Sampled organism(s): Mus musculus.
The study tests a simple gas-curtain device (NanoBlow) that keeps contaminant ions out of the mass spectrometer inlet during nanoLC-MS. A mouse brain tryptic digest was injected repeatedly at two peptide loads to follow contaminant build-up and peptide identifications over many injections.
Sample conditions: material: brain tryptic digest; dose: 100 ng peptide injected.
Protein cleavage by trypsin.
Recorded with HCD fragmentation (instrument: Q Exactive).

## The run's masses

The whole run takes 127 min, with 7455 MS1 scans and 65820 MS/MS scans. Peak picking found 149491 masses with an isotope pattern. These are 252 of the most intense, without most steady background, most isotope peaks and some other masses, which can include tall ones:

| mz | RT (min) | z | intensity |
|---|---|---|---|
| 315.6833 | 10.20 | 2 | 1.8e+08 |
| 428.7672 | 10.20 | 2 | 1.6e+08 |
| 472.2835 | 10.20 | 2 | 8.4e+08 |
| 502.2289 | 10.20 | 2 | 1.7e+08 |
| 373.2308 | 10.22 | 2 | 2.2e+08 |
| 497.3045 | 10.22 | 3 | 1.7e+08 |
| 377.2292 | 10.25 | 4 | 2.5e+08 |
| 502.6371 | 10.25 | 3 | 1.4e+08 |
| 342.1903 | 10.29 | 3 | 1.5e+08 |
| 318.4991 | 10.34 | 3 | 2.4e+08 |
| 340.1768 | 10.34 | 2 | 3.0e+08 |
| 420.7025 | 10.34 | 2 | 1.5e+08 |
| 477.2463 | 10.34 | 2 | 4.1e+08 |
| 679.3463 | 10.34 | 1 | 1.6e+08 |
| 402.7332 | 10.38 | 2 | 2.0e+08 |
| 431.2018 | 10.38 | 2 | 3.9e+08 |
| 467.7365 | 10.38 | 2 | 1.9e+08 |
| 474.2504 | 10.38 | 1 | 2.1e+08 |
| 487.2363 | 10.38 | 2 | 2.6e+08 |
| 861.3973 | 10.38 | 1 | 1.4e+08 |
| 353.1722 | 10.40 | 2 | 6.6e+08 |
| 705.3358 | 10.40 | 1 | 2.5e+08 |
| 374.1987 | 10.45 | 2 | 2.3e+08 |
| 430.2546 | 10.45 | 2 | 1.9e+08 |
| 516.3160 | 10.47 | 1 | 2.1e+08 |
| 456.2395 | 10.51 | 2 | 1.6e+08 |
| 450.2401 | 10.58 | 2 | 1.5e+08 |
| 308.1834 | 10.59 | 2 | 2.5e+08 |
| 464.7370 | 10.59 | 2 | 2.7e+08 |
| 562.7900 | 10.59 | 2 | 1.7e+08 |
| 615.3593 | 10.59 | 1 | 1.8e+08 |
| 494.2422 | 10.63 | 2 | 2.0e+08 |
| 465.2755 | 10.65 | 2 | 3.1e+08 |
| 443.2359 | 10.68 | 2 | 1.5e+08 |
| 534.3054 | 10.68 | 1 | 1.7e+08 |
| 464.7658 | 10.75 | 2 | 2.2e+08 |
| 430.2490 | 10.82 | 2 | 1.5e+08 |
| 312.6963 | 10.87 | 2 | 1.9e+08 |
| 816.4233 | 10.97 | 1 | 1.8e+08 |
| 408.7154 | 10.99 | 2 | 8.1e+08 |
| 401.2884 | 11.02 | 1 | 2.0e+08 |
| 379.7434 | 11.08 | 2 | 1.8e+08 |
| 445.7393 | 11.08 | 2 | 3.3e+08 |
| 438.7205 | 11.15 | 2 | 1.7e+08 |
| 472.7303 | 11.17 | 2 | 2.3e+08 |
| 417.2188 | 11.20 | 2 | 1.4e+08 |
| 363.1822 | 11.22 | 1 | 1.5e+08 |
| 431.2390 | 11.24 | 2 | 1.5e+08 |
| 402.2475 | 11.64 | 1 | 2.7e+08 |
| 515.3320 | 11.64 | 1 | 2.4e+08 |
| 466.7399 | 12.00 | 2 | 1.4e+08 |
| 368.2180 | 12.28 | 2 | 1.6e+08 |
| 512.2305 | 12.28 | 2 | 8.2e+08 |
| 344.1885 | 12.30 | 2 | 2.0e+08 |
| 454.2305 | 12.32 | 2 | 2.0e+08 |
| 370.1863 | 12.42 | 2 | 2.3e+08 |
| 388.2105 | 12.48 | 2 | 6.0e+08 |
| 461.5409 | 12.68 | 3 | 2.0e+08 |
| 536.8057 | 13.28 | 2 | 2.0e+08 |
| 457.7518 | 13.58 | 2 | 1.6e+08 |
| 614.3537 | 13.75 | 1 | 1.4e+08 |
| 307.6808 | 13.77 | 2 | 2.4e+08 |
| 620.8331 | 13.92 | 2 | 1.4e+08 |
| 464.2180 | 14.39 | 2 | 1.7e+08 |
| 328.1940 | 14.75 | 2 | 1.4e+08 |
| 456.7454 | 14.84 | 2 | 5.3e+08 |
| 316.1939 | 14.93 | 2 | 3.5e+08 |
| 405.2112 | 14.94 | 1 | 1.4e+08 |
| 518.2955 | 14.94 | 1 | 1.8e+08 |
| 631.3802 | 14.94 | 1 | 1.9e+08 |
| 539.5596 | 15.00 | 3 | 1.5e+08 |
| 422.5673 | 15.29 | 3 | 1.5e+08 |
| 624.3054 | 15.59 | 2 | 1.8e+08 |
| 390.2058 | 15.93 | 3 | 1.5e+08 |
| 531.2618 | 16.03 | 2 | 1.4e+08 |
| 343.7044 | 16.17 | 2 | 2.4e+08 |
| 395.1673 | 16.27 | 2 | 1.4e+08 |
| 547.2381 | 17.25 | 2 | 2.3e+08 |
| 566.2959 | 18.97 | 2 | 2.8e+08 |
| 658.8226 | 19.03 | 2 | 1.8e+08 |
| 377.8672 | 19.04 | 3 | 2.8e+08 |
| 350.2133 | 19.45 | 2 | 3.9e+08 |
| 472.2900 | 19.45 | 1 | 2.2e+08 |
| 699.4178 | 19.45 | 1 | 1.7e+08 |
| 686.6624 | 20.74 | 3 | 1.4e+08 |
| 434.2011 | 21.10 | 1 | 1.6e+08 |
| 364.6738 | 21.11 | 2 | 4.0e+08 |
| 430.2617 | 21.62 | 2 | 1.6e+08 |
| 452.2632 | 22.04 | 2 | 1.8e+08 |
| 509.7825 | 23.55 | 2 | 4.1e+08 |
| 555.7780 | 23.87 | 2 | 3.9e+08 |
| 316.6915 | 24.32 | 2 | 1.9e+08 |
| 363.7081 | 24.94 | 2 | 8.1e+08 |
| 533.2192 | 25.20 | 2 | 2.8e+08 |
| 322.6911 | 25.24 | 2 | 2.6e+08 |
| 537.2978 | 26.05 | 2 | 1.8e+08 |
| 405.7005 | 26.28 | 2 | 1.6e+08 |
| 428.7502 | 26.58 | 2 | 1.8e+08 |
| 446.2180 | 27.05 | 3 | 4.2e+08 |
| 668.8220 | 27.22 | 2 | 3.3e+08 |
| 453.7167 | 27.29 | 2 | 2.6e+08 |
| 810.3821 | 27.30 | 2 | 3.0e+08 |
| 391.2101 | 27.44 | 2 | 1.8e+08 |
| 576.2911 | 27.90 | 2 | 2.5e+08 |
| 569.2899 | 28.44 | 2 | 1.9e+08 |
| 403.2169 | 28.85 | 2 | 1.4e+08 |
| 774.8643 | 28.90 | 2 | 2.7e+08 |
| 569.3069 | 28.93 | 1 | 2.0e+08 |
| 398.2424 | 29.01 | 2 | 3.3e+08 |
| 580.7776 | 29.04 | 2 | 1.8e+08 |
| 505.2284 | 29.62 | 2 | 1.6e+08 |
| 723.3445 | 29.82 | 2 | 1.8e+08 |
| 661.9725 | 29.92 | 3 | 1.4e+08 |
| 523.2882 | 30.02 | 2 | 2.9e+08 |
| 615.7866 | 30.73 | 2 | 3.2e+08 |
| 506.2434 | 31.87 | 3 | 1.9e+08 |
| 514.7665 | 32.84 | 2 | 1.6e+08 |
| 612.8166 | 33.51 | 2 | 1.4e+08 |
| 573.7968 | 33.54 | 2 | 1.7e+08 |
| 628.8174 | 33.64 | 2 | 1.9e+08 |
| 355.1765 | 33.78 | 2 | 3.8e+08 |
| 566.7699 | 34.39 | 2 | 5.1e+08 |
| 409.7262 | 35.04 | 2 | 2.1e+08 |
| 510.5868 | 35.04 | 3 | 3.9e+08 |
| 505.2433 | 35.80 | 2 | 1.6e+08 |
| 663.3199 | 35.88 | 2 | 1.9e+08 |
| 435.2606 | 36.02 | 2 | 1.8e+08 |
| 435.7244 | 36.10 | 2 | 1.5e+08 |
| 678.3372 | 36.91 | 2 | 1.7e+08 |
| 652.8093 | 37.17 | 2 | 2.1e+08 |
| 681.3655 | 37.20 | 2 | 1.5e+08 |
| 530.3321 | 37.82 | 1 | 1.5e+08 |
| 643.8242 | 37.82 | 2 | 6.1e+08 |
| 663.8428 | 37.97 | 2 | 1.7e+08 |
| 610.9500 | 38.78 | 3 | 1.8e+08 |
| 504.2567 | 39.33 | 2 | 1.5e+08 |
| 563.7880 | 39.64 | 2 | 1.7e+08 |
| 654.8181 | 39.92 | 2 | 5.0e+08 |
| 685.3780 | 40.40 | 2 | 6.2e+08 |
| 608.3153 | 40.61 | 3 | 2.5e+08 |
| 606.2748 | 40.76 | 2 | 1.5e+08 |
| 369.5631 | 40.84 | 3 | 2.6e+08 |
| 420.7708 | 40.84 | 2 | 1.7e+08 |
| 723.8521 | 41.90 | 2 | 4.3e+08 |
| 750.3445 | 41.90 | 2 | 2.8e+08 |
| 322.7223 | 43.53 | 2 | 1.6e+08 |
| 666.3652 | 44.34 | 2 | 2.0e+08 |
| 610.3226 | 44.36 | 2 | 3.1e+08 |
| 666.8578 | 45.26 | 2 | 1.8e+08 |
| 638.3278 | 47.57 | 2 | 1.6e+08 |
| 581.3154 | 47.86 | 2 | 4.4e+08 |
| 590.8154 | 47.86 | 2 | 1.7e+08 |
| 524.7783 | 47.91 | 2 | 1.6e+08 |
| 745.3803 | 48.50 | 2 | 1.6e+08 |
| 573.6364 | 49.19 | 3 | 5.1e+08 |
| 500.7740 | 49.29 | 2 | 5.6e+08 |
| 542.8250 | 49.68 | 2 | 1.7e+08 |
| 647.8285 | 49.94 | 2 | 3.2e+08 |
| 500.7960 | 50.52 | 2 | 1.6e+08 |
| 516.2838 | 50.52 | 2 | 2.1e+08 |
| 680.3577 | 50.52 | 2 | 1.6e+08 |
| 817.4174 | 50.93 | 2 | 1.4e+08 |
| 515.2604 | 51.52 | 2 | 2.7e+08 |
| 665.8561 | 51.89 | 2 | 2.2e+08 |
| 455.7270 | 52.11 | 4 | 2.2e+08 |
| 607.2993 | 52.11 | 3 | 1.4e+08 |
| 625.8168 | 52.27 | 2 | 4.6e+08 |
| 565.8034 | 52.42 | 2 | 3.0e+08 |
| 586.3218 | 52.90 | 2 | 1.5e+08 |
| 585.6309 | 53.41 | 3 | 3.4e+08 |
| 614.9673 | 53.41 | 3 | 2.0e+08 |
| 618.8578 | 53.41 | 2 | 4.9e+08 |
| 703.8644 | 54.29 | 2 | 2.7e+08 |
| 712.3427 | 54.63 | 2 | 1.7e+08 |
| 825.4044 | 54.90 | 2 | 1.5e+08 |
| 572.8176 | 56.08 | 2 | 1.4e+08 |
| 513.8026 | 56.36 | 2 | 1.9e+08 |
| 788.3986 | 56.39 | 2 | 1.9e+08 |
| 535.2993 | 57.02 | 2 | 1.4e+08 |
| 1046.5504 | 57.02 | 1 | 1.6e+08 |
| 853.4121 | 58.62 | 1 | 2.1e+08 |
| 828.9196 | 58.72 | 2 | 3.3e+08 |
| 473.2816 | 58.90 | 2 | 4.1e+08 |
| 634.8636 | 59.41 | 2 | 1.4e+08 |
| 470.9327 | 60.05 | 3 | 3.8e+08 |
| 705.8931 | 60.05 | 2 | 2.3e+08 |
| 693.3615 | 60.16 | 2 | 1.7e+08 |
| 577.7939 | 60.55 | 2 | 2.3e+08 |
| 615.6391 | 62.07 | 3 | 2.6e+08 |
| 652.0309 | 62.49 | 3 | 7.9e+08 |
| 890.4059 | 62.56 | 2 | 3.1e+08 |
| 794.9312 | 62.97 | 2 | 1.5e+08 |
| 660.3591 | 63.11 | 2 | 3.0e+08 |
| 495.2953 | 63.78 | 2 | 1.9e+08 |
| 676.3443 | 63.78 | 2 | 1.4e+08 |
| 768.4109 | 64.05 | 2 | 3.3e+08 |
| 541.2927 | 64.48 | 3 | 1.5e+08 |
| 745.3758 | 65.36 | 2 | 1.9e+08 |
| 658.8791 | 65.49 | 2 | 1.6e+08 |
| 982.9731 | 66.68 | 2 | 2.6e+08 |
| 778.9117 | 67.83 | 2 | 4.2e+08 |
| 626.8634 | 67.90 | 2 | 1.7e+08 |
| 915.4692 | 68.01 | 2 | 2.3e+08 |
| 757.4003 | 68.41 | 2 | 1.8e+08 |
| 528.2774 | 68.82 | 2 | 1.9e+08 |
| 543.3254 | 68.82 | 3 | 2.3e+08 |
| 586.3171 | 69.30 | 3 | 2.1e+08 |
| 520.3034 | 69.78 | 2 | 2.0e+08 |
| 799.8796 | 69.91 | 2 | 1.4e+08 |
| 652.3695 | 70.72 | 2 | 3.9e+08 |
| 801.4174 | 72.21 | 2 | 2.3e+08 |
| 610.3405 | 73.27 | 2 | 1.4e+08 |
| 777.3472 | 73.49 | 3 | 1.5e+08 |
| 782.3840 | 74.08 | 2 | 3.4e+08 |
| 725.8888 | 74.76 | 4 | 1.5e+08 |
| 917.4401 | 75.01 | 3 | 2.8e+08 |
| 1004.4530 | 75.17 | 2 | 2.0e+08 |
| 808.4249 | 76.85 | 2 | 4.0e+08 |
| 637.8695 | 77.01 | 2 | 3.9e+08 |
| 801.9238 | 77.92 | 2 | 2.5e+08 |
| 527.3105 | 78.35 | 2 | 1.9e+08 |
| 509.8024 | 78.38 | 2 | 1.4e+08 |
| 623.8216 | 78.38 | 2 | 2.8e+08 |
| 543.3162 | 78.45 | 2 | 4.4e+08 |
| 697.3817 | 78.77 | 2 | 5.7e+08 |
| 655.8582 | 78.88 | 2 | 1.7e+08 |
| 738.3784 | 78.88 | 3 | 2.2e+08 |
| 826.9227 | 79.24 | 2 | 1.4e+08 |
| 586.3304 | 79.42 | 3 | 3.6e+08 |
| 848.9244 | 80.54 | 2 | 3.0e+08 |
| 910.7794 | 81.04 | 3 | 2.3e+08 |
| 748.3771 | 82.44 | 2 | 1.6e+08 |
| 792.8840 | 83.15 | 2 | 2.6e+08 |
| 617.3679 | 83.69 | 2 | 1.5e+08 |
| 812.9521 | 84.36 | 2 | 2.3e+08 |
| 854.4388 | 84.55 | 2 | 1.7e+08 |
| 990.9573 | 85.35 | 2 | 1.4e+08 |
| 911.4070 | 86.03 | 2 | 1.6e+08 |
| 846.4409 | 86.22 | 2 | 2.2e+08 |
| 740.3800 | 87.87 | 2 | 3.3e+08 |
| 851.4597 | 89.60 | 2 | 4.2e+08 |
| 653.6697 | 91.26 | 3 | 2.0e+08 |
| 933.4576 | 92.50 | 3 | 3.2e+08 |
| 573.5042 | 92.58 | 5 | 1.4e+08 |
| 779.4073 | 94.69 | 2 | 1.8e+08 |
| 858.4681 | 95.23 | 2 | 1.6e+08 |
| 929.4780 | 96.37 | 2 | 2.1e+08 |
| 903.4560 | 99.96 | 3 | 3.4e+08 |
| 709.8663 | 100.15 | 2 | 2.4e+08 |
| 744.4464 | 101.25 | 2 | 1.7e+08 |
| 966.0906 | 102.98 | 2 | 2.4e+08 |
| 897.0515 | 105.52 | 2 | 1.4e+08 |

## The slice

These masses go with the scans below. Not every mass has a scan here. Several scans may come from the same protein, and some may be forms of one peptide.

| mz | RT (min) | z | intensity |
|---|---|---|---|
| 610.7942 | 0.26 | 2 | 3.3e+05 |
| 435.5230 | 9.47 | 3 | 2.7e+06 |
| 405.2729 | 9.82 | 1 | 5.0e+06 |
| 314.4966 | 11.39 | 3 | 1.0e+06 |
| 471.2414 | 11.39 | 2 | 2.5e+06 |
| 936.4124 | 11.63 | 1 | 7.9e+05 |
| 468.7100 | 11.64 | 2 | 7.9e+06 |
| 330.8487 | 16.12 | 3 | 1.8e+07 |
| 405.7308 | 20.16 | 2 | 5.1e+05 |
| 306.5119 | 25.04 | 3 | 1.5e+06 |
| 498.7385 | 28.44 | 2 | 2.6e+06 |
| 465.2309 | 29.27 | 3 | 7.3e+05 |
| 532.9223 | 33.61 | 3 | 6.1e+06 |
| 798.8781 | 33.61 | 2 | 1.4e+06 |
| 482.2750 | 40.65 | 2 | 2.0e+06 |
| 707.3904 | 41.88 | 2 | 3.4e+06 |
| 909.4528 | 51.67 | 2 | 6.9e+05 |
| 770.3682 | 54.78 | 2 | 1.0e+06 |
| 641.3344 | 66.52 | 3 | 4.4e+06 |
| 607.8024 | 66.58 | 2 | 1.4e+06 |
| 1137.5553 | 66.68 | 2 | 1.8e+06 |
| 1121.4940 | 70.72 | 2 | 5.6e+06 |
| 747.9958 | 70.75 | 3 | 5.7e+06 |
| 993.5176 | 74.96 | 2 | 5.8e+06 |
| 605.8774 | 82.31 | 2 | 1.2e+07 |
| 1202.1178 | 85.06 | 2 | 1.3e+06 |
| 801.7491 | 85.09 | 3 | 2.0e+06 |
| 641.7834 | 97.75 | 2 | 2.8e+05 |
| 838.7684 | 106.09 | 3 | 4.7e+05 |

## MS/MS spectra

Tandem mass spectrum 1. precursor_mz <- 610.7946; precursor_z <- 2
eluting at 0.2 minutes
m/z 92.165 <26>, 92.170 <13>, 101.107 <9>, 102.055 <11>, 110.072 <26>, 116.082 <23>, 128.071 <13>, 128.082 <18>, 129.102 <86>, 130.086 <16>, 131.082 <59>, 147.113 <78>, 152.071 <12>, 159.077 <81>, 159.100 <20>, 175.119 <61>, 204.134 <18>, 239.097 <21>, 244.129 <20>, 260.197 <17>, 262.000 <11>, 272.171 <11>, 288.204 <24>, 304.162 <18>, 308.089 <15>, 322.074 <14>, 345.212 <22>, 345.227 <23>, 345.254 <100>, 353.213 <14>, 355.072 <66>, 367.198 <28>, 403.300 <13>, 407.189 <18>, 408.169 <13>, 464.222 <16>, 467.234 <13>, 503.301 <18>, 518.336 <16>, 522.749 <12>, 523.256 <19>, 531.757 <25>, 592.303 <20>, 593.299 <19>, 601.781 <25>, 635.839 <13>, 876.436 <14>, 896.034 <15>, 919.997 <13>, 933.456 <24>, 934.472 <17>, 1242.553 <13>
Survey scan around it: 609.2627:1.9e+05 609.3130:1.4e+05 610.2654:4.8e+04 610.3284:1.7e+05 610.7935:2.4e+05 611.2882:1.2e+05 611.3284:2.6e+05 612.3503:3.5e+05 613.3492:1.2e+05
Top hit: SAEGGDADDKKK, 0.99
Identified fragments: 147.113 y1; 403.300 y3; 518.336 y4; 876.436 y8; 933.456 y9; 467.234 y9²⁺; 531.757 y10²⁺; 159.077 b2; 129.102 y1-H2O; 130.086 y1-NH3; 522.749 y10-H2O²⁺; 131.082 a2; 601.781 precursor-H2O²⁺; 101.107 K immonium; 102.055 E immonium

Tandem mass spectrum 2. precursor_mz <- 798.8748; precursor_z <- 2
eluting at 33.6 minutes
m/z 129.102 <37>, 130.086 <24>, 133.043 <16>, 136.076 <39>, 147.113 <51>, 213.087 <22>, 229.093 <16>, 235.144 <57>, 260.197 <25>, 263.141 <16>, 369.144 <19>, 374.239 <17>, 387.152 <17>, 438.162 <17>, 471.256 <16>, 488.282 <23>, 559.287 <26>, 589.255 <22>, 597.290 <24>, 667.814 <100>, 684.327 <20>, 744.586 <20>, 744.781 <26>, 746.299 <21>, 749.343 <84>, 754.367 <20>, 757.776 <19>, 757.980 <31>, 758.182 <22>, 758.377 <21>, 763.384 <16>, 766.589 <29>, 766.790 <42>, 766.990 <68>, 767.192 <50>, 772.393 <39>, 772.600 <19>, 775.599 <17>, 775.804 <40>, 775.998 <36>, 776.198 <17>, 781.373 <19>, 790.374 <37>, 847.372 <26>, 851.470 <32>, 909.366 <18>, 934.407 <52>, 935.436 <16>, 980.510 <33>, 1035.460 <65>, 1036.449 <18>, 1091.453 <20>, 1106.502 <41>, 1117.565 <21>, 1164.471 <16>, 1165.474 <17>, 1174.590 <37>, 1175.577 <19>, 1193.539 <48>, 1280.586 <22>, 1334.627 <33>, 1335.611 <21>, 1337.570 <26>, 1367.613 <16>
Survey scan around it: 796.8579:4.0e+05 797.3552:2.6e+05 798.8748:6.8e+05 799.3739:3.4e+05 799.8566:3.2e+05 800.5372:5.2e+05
Top hit: VYC[Carbamidomethyl]GHEYTVNNLK, 0.99
Identified fragments: 147.113 y1; 260.197 y2; 374.239 y3; 488.282 y4; 851.470 y7; 980.510 y8; 1117.565 y9; 559.287 y9²⁺; 1174.590 y10; 1334.627 y11; 667.814 y11²⁺; 749.343 y12²⁺; 263.141 b2; 746.299 b6; 909.366 b7; 1337.570 b11; 129.102 y1-H2O; 130.086 y1-NH3; 471.256 y4-NH3; 1091.453 b9-H2O; 235.144 a2; 790.374 precursor-NH3²⁺; 133.043 C(cam) immonium; 136.076 Y immonium
Another precursor seems to contribute: ETSSSATSYSSEFSK, 2+, precursor 799.35. Ions: 597.290 y5; 684.327 y6; 1035.460 y9; 1106.502 y10; 1193.539 y11

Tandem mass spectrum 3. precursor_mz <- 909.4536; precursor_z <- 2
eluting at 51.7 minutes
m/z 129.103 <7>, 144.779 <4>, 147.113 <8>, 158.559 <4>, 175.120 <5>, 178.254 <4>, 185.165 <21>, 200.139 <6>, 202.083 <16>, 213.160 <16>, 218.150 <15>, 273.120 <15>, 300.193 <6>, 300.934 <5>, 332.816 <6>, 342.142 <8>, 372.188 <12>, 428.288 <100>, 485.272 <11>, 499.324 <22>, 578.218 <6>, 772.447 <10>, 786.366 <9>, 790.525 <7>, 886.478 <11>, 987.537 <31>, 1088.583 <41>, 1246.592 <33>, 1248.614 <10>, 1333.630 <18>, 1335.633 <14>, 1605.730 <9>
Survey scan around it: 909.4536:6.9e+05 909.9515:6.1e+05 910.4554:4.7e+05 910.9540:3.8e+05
Top hit: IVSNASC[Carbamidomethyl]T[Dehydrated]TNC[Carbamidomethyl]LSPLAK, 0.15; or IVSNASC[Carbamidomethyl]TT[Dehydrated]NC[Carbamidomethyl]LSPLAK, 0.15; or IVSNASC[Carbamidomethyl]TTNC[Carbamidomethyl]LS[Dehydrated]PLAK, 0.10; or none of these, 0.60
Too few site-determining ions to place the modification firmly.
Identified fragments, taking the likeliest candidate: 147.113 y1; 218.150 y2; 428.288 y4; 1246.592 y11; 1333.630 y12; 1605.730 y15; 213.160 b2; 300.193 b3; 485.272 b5; 129.103 y1-H2O; 200.139 y2-H2O; 185.165 a2; 202.083 int(SN); 273.120 int(SNA); 372.188 int(VSNA)

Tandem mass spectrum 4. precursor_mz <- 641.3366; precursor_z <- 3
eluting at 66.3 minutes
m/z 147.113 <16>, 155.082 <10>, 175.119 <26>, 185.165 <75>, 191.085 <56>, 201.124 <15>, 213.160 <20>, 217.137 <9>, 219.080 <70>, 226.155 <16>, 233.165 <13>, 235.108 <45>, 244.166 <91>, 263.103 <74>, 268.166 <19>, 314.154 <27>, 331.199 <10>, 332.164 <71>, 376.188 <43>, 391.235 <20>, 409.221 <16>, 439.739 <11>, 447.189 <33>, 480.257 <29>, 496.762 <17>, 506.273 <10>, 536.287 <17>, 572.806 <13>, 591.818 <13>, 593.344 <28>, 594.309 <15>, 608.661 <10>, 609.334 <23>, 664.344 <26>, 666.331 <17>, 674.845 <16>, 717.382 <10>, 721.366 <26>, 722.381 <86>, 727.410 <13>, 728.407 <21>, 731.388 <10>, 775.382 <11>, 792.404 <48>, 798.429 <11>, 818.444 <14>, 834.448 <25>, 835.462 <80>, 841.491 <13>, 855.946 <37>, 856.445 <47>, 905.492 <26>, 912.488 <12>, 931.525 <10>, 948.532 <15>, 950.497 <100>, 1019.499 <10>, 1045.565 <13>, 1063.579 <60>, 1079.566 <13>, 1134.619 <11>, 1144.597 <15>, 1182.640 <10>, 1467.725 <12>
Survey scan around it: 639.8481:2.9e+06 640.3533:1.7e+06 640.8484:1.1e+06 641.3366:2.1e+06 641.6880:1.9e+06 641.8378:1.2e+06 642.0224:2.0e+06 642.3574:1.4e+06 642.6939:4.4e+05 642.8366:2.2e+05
Top hit: IDFLLEVC[Carbamidomethyl]SRSINVEK, 0.60; or none of these, 0.40
Identified fragments: 147.113 y1; 376.188 b3; 731.388 b6; 717.382 b12²⁺; 201.124 a2
Another precursor seems to contribute: VTMILQSPSFR, 2+, precursor 639.85. Ions: 175.119 y1; 332.164 b3; 409.221 y3; 506.273 y4; 721.366 y6; 834.448 y7

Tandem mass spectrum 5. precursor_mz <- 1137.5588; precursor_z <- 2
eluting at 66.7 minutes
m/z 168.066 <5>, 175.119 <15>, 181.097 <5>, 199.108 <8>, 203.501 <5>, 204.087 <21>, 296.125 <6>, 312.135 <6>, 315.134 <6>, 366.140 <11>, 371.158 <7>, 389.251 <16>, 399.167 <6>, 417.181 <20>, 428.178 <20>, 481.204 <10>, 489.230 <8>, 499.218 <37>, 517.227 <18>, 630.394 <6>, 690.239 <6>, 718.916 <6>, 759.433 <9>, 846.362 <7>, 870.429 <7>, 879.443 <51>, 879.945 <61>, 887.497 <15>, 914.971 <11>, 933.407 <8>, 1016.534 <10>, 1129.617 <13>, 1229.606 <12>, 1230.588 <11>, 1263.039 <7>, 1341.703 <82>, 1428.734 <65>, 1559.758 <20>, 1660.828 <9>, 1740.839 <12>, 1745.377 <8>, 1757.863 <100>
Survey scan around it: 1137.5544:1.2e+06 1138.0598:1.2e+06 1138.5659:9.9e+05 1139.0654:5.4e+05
Top hit: ETTGGAPTMSPDLEQEQLTIR, 0.99
Identified fragments: 175.119 y1; 389.251 y3; 630.394 y5; 759.433 y6; 887.497 y7; 1016.534 y8; 1129.617 y9; 1341.703 y11; 1428.734 y12; 1559.758 y13; 1660.828 y14; 1757.863 y15; 879.443 y15²⁺; 914.971 y16²⁺; 517.227 b6; 846.362 b9; 933.407 b10; 1740.839 y15-NH3; 870.429 y15-H2O²⁺; 371.158 b4-H2O; 428.178 b5-H2O; 499.218 b6-H2O; 489.230 a6; 181.097 int(PT-H2O); 199.108 int(PT); 417.181 int(PTMS); 879.945 y15²⁺ 13C

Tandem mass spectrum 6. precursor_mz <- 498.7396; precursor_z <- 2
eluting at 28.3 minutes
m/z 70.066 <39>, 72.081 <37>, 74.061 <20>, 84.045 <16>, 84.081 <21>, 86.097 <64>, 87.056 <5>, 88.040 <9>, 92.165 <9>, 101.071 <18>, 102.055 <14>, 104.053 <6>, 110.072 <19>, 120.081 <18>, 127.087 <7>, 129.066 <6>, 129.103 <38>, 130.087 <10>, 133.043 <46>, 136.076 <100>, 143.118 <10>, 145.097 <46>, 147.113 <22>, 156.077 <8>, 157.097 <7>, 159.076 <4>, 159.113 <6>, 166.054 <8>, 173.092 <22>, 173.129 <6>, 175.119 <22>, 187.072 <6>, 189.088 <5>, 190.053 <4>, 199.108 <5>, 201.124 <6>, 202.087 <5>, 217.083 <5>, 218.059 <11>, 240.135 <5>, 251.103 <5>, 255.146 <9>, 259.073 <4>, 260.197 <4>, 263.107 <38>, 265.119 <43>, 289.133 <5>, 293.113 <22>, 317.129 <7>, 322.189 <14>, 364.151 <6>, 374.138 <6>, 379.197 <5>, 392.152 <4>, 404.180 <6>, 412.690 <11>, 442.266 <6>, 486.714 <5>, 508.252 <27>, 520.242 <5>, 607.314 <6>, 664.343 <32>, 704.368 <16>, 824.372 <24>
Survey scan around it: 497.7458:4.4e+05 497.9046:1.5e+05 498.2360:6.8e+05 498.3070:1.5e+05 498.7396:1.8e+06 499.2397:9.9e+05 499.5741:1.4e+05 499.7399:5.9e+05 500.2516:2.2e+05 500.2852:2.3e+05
Top hit: TAC[Carbamidomethyl]GVGEFR, 0.90
Identified fragments: 175.119 y1; 322.189 y2; 508.252 y4; 664.343 y6; 824.372 y7; 412.690 y7²⁺; 173.092 b2; 404.180 y7-NH3²⁺; 74.061 a1; 145.097 a2; 317.129 int(C[Carbamidomethyl]GV); 72.081 V immonium; 84.045 E-H2O immonium; 102.055 E immonium; 120.081 F immonium; 133.043 C(cam) immonium

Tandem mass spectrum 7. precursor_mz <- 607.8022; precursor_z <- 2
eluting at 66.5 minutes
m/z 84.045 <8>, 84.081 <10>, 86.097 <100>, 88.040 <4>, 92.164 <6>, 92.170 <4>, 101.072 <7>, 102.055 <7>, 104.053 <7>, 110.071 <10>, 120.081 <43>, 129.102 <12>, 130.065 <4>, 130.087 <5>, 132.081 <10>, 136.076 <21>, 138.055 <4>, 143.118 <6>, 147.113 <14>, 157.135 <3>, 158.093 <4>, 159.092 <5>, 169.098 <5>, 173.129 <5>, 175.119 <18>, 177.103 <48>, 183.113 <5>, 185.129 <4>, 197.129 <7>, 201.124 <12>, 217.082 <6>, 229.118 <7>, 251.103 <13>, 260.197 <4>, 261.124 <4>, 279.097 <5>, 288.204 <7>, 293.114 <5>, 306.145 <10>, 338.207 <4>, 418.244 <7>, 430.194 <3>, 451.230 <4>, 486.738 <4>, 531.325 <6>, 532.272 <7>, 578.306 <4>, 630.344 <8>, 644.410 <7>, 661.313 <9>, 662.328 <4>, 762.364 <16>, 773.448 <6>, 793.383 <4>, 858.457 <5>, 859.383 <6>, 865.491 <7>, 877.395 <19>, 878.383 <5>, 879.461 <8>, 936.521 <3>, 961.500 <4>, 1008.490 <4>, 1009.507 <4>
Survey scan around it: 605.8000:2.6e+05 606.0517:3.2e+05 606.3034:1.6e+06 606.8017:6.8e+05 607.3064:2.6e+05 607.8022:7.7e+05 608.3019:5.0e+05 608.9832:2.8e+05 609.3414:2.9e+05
Top hit: [Gln->pyro-Glu]-QILDTEDELR, 0.99
Identified fragments: 175.119 y1; 288.204 y2; 532.272 y4; 661.313 y5; 762.364 y6; 877.395 y7; 338.207 b3; 158.093 y1-NH3; 859.383 y7-H2O; 430.194 y7-H2O²⁺; 486.738 y8-H2O²⁺; 84.045 a1; 197.129 a2; 86.097 L/I immonium; 88.040 D immonium; 101.072 Q immonium; 102.055 E immonium

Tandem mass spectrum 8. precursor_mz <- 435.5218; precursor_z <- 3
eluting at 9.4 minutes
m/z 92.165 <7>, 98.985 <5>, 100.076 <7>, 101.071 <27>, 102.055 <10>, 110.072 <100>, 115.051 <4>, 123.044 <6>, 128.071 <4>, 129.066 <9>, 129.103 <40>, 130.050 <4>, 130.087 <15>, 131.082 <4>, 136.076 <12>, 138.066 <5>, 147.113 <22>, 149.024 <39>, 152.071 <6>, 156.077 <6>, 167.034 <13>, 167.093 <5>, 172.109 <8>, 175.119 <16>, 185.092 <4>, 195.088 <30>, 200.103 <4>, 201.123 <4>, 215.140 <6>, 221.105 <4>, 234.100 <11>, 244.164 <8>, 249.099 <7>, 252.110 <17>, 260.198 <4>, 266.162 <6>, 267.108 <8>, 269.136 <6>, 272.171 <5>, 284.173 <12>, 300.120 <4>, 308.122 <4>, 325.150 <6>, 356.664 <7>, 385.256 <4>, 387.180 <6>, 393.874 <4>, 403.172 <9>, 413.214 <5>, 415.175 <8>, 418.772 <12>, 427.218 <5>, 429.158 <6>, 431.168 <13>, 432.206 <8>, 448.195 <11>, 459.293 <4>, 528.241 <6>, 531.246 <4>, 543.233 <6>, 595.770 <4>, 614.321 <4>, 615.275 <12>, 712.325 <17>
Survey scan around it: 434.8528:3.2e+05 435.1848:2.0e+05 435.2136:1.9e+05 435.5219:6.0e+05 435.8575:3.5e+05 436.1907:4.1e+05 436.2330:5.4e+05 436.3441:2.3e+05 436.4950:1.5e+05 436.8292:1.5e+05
Top hit: unidentified

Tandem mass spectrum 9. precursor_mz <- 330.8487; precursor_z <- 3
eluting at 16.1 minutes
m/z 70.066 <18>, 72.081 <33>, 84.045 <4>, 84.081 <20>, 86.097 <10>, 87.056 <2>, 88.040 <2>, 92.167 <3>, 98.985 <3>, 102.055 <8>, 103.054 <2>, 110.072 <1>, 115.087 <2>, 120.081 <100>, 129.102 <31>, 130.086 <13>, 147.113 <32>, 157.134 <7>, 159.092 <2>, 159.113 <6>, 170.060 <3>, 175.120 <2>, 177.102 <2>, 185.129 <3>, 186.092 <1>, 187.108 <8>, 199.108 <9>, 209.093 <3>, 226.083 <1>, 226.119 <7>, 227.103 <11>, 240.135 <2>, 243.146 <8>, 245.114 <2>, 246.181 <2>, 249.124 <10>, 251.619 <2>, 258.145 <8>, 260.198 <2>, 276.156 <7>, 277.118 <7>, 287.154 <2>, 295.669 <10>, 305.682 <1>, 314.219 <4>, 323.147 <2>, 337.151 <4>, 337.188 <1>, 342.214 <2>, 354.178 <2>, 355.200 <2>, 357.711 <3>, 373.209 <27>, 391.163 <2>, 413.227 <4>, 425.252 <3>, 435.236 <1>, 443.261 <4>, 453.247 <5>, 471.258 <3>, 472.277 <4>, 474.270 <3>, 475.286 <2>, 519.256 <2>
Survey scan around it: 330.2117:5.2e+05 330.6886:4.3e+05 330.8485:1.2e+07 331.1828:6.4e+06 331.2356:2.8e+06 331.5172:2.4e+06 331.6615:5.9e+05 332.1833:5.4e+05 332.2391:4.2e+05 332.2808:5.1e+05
Top hit: no peptide assigned

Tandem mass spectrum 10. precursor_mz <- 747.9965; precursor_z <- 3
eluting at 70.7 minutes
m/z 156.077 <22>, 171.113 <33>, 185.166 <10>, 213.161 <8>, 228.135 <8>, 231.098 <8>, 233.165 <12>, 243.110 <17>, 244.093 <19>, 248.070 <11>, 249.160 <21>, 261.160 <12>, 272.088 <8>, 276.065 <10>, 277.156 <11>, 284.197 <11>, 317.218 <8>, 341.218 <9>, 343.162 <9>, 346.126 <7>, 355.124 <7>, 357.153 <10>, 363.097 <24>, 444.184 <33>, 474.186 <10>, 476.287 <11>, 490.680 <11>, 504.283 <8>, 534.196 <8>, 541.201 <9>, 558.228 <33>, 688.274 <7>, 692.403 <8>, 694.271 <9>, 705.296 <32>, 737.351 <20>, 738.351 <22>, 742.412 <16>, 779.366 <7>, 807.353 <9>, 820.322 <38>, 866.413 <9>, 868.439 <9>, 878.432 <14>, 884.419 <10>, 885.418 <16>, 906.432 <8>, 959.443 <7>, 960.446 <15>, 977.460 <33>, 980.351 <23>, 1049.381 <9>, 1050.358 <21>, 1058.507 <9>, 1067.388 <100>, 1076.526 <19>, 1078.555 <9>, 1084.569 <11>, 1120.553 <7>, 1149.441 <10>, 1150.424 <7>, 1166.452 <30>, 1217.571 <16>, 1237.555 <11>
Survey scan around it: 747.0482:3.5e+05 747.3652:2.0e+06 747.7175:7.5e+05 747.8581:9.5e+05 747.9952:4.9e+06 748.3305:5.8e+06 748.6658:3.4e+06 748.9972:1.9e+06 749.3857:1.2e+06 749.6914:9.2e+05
Top hit: GILGYTEDQVVSC[Carbamidomethyl]DFNSNSH, 0.99
Identified fragments: 156.077 y1; 243.110 y2; 357.153 y3; 444.184 y4; 558.228 y5; 705.296 y6; 820.322 y7; 980.351 y8; 490.680 y8²⁺; 1067.388 y9; 534.196 y9²⁺; 1166.452 y10; 171.113 b2; 284.197 b3; 341.218 b4; 504.283 b5; 977.460 b9; 1076.526 b10; 541.201 y5-NH3; 688.274 y6-NH3; 1049.381 y9-H2O; 1050.358 y9-NH3; 959.443 b9-H2O; 1058.507 b10-H2O; 476.287 a5; 228.135 int(QV); 231.098 int(TE); 244.093 int(DQ); 248.070 int(SC[Carbamidomethyl]); 276.065 int(C[Carbamidomethyl]D); 343.162 int(DQV); 346.126 int(TED); 363.097 int(SC[Carbamidomethyl]D); 474.186 int(TEDQ)

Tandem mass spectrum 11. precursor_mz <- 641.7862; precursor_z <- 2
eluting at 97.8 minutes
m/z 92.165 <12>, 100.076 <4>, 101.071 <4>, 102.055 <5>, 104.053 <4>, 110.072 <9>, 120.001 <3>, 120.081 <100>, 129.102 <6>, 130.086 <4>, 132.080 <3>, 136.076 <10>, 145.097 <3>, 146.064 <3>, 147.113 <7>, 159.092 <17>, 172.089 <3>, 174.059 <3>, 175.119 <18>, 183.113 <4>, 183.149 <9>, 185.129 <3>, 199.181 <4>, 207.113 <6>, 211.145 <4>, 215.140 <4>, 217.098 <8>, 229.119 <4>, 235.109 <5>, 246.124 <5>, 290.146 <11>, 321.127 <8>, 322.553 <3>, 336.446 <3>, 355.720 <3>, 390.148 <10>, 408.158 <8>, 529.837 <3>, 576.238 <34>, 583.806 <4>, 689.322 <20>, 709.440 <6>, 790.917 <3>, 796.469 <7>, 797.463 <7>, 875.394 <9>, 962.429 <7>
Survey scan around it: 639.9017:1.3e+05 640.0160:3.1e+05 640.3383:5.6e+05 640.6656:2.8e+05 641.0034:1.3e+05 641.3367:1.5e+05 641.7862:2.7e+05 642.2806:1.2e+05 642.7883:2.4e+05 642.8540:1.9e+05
Top hit: [Acetyl]-MFSWLGNDDR, 0.99
Identified fragments: 175.119 y1; 290.146 y2; 576.238 y5; 689.322 y6; 875.394 y7; 962.429 y8; 174.059 b1; 321.127 b2; 408.158 b3; 390.148 b3-H2O; 146.064 a1; 207.113 int(FS-CO); 217.098 int(FS-H2O); 235.109 int(FS); 104.053 M immonium; 120.081 F immonium; 159.092 W immonium

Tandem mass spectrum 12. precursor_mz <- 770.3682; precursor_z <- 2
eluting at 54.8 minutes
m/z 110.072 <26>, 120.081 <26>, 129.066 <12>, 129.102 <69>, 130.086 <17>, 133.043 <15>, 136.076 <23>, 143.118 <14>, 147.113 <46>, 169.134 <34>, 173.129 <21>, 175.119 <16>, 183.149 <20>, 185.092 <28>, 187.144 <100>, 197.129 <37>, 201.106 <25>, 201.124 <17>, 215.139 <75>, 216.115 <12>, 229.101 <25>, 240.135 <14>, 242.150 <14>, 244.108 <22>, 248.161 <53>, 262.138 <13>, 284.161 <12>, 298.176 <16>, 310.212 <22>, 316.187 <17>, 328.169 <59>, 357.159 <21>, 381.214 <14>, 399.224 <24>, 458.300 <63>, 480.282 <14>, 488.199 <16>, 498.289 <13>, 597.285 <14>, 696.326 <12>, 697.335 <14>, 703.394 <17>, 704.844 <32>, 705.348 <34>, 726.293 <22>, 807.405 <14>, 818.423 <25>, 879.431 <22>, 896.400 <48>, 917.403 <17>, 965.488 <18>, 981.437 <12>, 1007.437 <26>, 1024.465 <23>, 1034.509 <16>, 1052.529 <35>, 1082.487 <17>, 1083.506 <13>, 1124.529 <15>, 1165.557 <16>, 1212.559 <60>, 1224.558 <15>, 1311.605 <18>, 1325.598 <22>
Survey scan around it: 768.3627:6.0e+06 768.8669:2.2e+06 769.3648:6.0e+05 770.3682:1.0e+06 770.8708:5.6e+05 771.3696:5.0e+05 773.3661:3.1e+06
Top hit: MPVC[Carbamidomethyl]SFN[Deamidated]GSTPITK, 0.99
Identified fragments: 147.113 y1; 248.161 y2; 458.300 y4; 703.394 y7; 818.423 y8; 965.488 y9; 1052.529 y10; 1212.559 y11; 704.844 y13²⁺; 229.101 b2; 328.169 b3; 488.199 b4; 129.102 y1-H2O; 130.086 y1-NH3; 1034.509 y10-H2O; 696.326 y13-NH3²⁺; 201.106 a2; 357.159 int(PVC[Carbamidomethyl]); 399.224 int(STPI); 120.081 F immonium; 133.043 C(cam) immonium; 705.348 y13²⁺ 13C

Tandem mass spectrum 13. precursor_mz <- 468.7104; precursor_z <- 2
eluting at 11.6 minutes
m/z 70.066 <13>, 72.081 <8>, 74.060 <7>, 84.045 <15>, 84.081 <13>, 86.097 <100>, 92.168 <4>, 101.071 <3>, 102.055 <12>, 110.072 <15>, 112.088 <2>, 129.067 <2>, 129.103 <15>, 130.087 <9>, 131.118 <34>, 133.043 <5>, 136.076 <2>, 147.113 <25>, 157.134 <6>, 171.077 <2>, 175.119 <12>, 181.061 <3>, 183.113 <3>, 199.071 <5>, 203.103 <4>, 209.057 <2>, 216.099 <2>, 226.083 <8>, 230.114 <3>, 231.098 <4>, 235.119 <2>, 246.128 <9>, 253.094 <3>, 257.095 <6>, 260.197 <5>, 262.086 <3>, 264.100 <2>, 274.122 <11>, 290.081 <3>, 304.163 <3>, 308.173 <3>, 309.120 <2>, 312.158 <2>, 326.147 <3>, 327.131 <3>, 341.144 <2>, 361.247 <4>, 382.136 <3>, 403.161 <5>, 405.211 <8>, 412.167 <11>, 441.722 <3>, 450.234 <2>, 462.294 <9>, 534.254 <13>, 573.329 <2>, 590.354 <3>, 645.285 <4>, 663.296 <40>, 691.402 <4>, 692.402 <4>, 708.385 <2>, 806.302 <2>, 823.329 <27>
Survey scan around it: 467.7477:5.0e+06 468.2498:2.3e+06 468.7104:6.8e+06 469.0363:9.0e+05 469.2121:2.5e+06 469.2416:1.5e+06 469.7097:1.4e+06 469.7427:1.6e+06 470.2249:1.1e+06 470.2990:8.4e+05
Top hit: LC[Carbamidomethyl]EETER, 0.99
Identified fragments: 175.119 y1; 304.163 y2; 405.211 y3; 534.254 y4; 663.296 y5; 823.329 y6; 412.167 y6²⁺; 274.122 b2; 403.161 b3; 645.285 y5-H2O; 806.302 y6-NH3; 246.128 a2; 203.103 int(ET-CO); 231.098 int(ET); 262.086 int(C[Carbamidomethyl]E-CO); 290.081 int(C[Carbamidomethyl]E); 74.060 T immonium; 84.045 E-H2O immonium; 86.097 L/I immonium; 102.055 E immonium; 112.088 R-NH3 immonium; 133.043 C(cam) immonium
Another precursor seems to contribute: ENTQTTIK, 2+, precursor 467.75. Ions: 147.113 y1; 260.197 y2; 361.247 y3; 462.294 y4; 590.354 y5; 691.402 y6

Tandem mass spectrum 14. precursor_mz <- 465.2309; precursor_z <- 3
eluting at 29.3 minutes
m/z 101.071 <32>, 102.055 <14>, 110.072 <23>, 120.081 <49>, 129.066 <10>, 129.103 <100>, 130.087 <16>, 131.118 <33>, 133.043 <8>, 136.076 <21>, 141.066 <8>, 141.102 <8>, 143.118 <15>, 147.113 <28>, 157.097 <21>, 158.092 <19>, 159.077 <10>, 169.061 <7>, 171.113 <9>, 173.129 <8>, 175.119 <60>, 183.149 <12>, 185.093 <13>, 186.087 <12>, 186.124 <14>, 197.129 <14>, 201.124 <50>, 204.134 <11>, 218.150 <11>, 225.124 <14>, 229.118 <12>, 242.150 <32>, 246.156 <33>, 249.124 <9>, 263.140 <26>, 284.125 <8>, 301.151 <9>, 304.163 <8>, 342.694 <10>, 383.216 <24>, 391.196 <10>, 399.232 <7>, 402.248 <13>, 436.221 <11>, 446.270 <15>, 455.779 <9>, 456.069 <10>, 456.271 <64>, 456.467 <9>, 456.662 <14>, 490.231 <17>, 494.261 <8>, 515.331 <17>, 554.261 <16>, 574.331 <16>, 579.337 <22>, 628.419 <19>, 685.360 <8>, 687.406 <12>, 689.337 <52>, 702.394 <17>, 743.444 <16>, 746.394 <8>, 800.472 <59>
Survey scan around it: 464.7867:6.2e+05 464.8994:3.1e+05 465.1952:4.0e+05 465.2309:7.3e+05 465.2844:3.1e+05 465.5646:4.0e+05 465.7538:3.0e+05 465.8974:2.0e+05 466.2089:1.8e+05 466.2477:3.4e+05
Top hit: SPIDQC[Carbamidomethyl]NPVHAR, 0.90
Identified fragments: 175.119 y1; 246.156 y2; 383.216 y3; 579.337 y5; 185.093 b2; 158.092 y1-NH3; 157.097 a2; 101.071 Q immonium; 110.072 H immonium; 133.043 C(cam) immonium
Another precursor seems to contribute: KGDLLLNR, 2+, precursor 464.78. Ions: 186.124 b2; 301.151 b3; 402.248 y3; 515.331 y4; 628.419 y5; 743.444 y6

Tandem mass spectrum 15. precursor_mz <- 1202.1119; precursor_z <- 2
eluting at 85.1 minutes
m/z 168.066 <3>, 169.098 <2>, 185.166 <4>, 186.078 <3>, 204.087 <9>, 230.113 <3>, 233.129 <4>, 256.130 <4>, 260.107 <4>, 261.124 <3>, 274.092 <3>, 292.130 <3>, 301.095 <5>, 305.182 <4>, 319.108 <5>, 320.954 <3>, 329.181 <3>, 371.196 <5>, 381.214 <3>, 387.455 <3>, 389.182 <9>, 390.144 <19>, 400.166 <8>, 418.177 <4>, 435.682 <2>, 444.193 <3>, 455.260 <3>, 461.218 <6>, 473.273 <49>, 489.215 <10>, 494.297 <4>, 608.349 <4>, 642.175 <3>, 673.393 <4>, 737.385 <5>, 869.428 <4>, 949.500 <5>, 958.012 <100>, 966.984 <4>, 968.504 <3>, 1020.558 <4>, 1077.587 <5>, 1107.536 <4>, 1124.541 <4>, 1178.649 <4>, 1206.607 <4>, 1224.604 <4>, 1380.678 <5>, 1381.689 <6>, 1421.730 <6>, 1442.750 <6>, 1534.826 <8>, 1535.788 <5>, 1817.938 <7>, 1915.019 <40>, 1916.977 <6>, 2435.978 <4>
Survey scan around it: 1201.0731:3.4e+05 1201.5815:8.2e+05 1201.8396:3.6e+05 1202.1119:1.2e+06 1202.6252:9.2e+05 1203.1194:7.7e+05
Top hit: VC[Carbamidomethyl]SAAPPSVLNETGFSLTVPASAK, 0.99
Identified fragments: 305.182 y3; 473.273 y5; 673.393 y7; 1020.558 y10; 1077.587 y11; 1178.649 y12; 1421.730 y14; 1534.826 y15; 1915.019 y19; 958.012 y19²⁺; 260.107 b2; 418.177 b4; 489.215 b5; 869.428 b9; 455.260 y5-H2O; 949.500 y19-NH3²⁺; 400.166 b4-H2O; 461.218 a5; 169.098 int(AP); 230.113 int(SAA); 256.130 int(PAS); 292.130 int(GFS); 301.095 int(C[Carbamidomethyl]SA-H2O); 319.108 int(C[Carbamidomethyl]SA); 381.214 int(PPSV); 390.144 int(C[Carbamidomethyl]SAA); 494.297 int(PPSVL)

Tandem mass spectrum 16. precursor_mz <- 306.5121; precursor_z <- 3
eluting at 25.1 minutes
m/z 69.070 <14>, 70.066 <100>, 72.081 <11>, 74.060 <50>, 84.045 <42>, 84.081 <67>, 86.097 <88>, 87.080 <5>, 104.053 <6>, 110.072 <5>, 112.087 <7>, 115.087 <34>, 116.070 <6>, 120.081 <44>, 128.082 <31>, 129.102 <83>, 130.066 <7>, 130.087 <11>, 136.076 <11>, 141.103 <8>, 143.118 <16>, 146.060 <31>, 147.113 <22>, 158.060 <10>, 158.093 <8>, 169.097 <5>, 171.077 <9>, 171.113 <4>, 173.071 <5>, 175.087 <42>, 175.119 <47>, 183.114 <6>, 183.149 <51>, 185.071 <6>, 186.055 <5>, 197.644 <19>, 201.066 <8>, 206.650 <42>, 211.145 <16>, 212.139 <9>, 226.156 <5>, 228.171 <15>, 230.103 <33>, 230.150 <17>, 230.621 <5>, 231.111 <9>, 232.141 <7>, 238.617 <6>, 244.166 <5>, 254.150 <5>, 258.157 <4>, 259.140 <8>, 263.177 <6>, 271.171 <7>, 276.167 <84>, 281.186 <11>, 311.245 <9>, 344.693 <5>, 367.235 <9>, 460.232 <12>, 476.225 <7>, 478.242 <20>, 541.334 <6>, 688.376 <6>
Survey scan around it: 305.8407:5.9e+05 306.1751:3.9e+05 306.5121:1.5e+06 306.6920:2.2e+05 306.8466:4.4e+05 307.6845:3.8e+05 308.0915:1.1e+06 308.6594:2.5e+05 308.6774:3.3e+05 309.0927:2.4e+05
Top hit: KTLPSM[Oxidation]PK, 0.90
Identified fragments: 147.113 y1; 74.060 y1²⁺; 244.166 y2; 478.242 y4; 688.376 y6; 344.693 y6²⁺; 230.150 b2; 129.102 y1-H2O; 130.087 y1-NH3; 226.156 y2-H2O; 460.232 y4-H2O; 231.111 y4-NH3²⁺; 212.139 b2-H2O; 70.066 P immonium; 84.081 K-NH3 immonium; 86.097 L/I immonium; 104.053 M immonium

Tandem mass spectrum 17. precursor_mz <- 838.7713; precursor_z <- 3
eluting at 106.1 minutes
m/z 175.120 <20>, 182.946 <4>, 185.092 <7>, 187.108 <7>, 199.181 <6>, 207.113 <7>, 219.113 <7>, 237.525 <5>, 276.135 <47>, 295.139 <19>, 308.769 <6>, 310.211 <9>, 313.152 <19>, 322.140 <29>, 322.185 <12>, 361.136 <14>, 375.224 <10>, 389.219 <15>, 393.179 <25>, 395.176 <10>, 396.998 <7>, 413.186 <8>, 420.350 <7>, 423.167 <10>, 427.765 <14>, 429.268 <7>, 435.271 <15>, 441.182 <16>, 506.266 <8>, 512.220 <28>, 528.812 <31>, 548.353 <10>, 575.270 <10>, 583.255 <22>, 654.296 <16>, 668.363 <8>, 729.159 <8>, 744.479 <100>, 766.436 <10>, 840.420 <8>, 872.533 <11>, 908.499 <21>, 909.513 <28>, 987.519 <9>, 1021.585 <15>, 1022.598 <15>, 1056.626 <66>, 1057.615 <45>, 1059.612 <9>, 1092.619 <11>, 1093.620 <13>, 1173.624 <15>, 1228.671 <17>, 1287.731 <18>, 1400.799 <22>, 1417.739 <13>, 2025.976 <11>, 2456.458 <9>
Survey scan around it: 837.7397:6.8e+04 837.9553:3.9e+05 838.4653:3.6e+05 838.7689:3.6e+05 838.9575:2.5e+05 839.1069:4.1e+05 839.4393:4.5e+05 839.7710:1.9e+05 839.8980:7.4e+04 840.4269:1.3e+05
Top hit: SAYALC[Carbamidomethyl]TFALSTGDPSQPVLLFR, 0.99
Identified fragments: 175.120 y1; 322.185 y2; 435.271 y3; 548.353 y4; 744.479 y6; 872.533 y7; 1056.626 y9; 528.812 y9²⁺; 1228.671 y11; 322.140 b3; 393.179 b4; 506.266 b5; 295.139 int(PSQ-H2O); 310.211 int(PVL); 313.152 int(PSQ); 361.136 int(STGD)

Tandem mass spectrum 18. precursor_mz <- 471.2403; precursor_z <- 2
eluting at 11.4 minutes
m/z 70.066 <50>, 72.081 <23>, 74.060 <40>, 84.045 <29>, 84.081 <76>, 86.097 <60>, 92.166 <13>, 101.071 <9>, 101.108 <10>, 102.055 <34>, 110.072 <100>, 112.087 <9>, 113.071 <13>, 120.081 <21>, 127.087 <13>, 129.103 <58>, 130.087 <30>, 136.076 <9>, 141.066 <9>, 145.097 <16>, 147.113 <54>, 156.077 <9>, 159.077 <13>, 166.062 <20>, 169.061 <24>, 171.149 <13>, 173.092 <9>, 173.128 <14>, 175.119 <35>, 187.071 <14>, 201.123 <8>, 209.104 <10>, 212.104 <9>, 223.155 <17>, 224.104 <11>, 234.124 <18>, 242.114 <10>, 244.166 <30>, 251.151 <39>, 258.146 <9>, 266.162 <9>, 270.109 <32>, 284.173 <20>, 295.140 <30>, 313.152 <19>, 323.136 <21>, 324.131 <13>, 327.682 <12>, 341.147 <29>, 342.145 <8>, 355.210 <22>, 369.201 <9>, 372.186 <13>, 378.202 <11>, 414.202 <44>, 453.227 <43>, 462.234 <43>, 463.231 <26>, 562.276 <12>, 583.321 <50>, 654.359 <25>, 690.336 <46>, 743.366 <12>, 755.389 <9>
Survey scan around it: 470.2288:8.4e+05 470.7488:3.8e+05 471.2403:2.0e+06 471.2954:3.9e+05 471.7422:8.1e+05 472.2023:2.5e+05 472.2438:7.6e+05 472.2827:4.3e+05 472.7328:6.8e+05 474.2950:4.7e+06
Top hit: EGTALDAHK, 0.99
Identified fragments: 147.113 y1; 284.173 y2; 355.210 y3; 583.321 y5; 654.359 y6; 327.682 y6²⁺; 187.071 b2; 129.103 y1-H2O; 130.087 y1-NH3; 266.162 y2-H2O; 369.201 y7-H2O²⁺; 169.061 b2-H2O; 270.109 b3-H2O; 341.147 b4-H2O; 102.055 a1; 159.077 a2; 462.234 precursor-H2O²⁺; 324.131 int(DAH); 74.060 T immonium; 84.045 E-H2O immonium; 84.081 K-NH3 immonium; 86.097 L/I immonium; 101.108 K immonium; 110.072 H immonium

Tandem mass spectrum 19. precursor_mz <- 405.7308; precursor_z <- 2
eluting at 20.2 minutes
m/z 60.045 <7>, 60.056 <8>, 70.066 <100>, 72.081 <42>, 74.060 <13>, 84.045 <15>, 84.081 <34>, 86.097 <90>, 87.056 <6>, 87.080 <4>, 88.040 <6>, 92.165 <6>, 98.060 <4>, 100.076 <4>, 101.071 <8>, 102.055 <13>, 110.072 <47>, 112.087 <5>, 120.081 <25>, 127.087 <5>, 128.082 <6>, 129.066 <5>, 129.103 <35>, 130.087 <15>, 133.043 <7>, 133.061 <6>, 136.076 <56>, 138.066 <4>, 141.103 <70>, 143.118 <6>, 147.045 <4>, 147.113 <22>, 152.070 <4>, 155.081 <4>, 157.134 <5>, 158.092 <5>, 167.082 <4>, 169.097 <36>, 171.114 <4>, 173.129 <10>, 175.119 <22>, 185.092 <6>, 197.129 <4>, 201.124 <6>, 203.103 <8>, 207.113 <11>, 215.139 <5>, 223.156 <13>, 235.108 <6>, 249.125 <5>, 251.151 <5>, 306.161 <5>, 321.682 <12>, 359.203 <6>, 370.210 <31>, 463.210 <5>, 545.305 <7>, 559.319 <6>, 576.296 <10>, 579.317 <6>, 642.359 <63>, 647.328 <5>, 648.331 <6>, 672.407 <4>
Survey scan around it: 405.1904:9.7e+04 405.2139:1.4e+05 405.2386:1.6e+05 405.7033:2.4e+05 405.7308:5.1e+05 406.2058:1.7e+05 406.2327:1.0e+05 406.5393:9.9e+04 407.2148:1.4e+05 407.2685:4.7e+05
Top hit: APPSVPSR, 0.99
Identified fragments: 175.119 y1; 359.203 y3; 545.305 y5; 642.359 y6; 321.682 y6²⁺; 370.210 y7²⁺; 169.097 b2; 158.092 y1-NH3; 141.103 a2; 60.045 S immonium; 70.066 P immonium; 72.081 V immonium; 112.087 R-NH3 immonium

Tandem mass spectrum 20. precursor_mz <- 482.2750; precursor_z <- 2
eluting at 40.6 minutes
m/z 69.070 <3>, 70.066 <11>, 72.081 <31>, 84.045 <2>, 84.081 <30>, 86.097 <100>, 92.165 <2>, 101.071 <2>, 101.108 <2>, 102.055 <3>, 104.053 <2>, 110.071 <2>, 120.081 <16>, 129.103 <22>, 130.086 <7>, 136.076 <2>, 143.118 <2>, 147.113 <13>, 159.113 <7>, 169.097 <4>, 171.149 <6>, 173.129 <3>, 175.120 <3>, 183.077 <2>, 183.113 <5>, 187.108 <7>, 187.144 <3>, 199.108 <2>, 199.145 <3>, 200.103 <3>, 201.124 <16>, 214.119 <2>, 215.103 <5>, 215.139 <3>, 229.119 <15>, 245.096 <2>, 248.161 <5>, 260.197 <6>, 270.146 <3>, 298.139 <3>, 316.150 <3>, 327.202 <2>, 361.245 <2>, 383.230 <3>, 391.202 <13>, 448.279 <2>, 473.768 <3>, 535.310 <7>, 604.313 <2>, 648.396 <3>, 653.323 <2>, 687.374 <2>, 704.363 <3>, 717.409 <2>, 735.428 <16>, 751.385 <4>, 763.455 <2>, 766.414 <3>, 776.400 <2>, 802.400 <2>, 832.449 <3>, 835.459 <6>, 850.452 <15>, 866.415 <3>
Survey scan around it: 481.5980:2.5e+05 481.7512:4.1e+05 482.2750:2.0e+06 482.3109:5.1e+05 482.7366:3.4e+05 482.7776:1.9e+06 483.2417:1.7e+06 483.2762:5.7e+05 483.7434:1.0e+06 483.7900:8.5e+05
Top hit: IDSISSLTK, 0.99
Identified fragments: 147.113 y1; 248.161 y2; 361.245 y3; 448.279 y4; 535.310 y5; 648.396 y6; 735.428 y7; 850.452 y8; 229.119 b2; 316.150 b3; 129.103 y1-H2O; 130.086 y1-NH3; 717.409 y7-H2O; 832.449 y8-H2O; 298.139 b3-H2O; 201.124 a2; 187.144 int(LT-CO); 215.139 int(LT); 84.081 K-NH3 immonium; 86.097 L/I immonium; 101.108 K immonium
Another precursor seems to contribute: VDFNVPM[Oxidation]K, 2+, precursor 483.24. Ions: 215.103 b2; 391.202 y3; 604.313 y5; 751.385 y6; 866.415 y7

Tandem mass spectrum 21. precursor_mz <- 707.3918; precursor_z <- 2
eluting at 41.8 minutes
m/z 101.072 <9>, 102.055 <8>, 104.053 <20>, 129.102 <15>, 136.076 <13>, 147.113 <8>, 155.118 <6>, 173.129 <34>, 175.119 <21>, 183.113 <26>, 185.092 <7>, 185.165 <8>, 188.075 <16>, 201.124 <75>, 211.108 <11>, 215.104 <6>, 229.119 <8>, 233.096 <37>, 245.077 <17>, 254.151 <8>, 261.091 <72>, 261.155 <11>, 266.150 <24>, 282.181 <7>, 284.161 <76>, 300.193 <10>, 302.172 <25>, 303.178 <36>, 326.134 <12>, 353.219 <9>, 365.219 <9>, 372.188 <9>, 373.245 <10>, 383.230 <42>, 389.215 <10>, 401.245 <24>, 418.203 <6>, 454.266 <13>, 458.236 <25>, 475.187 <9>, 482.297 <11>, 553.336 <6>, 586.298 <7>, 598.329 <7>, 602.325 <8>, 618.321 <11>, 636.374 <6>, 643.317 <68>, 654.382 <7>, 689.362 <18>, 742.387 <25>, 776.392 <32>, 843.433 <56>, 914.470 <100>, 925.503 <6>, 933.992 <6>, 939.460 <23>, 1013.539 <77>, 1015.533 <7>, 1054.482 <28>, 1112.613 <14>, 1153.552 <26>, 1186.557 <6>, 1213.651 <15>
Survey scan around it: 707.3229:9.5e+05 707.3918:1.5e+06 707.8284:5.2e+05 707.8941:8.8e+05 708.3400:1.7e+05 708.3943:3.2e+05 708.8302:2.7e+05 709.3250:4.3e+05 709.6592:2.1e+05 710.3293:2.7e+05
Top hit: VTTVVATVGQGPER, 0.99
Identified fragments: 175.119 y1; 458.236 y4; 586.298 y5; 643.317 y6; 742.387 y7; 843.433 y8; 914.470 y9; 1013.539 y10; 1112.613 y11; 1213.651 y12; 201.124 b2; 302.172 b3; 598.329 y12-H2O²⁺; 183.113 b2-H2O; 284.161 b3-H2O; 383.230 b4-H2O; 482.297 b5-H2O; 553.336 b6-H2O; 654.382 b7-H2O; 173.129 a2; 282.181 int(TVV-H2O); 300.193 int(TVV); 101.072 Q immonium; 102.055 E immonium

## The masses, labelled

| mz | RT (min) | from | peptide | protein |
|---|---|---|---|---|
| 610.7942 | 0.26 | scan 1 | SAEGGDADDKKK | Atp2b2 |
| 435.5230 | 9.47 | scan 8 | not assigned | - |
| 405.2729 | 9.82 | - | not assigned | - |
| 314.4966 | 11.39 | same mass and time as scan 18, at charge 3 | EGTALDAHK | Ngef |
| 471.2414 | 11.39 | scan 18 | EGTALDAHK | Ngef |
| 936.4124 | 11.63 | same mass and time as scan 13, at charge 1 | LC[Carbamidomethyl]EETER | Dnm3 |
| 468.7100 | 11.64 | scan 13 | LC[Carbamidomethyl]EETER | Dnm3 |
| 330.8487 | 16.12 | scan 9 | not assigned | - |
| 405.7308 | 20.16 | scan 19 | APPSVPSR | Dnm3 |
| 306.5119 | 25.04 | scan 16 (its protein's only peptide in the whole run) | KTLPSM[Oxidation]PK | Hypothetical LOC69357 (Q8C1R9) (rests on one peptide) |
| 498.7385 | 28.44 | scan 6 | TAC[Carbamidomethyl]GVGEFR | Lrp1 |
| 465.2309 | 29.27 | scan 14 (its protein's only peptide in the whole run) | SPIDQC[Carbamidomethyl]NPVHAR | Cnih3 (rests on one peptide) |
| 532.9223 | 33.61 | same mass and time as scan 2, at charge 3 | VYC[Carbamidomethyl]GHEYTVNNLK | Hagh |
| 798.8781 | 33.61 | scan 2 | VYC[Carbamidomethyl]GHEYTVNNLK | Hagh |
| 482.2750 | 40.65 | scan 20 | IDSISSLTK | Rtn3 |
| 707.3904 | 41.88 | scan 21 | VTTVVATVGQGPER | Gsk3a |
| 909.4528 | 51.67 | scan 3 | IVSNASC[Carbamidomethyl]T[Dehydrated]TNC[Carbamidomethyl]LSPLAK (only a guess) | a variant or close relative of Gapdh, if the peptide is right |
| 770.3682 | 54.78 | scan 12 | MPVC[Carbamidomethyl]SFN[Deamidated]GSTPITK | Rtn3 |
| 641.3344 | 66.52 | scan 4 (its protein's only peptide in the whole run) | IDFLLEVC[Carbamidomethyl]SRSINVEK (uncertain) | Ints8, if the peptide is right (rests on one peptide) |
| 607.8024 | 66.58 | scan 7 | [Gln->pyro-Glu]-QILDTEDELR | Pde1b |
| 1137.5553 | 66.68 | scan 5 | ETTGGAPTMSPDLEQEQLTIR | Rtn3 |
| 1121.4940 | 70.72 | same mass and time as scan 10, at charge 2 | GILGYTEDQVVSC[Carbamidomethyl]DFNSNSH | Gapdh |
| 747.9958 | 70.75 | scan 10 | GILGYTEDQVVSC[Carbamidomethyl]DFNSNSH | Gapdh |
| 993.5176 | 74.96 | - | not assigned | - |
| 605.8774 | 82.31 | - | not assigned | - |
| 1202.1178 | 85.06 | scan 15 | VC[Carbamidomethyl]SAAPPSVLNETGFSLTVPASAK | Rtn3 |
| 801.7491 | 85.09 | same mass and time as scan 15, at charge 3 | VC[Carbamidomethyl]SAAPPSVLNETGFSLTVPASAK | Rtn3 |
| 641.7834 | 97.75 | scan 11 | [Acetyl]-MFSWLGNDDR | Ehd3 |
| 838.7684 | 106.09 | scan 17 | SAYALC[Carbamidomethyl]TFALSTGDPSQPVLLFR | Itpa |

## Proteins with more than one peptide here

- Scans 5, 12, 15 and 20: 4 peptides of Reticulon-3 (Rtn3, Q9ES97). These scans cover residues 373-386, 558-581, 664-684 and 750-758 of its 964 residues.
- Scans 13 and 19: 2 peptides of Dynamin-3 (Dnm3, Q8BZ98). These scans cover residues 452-458 and 835-842 of its 863 residues.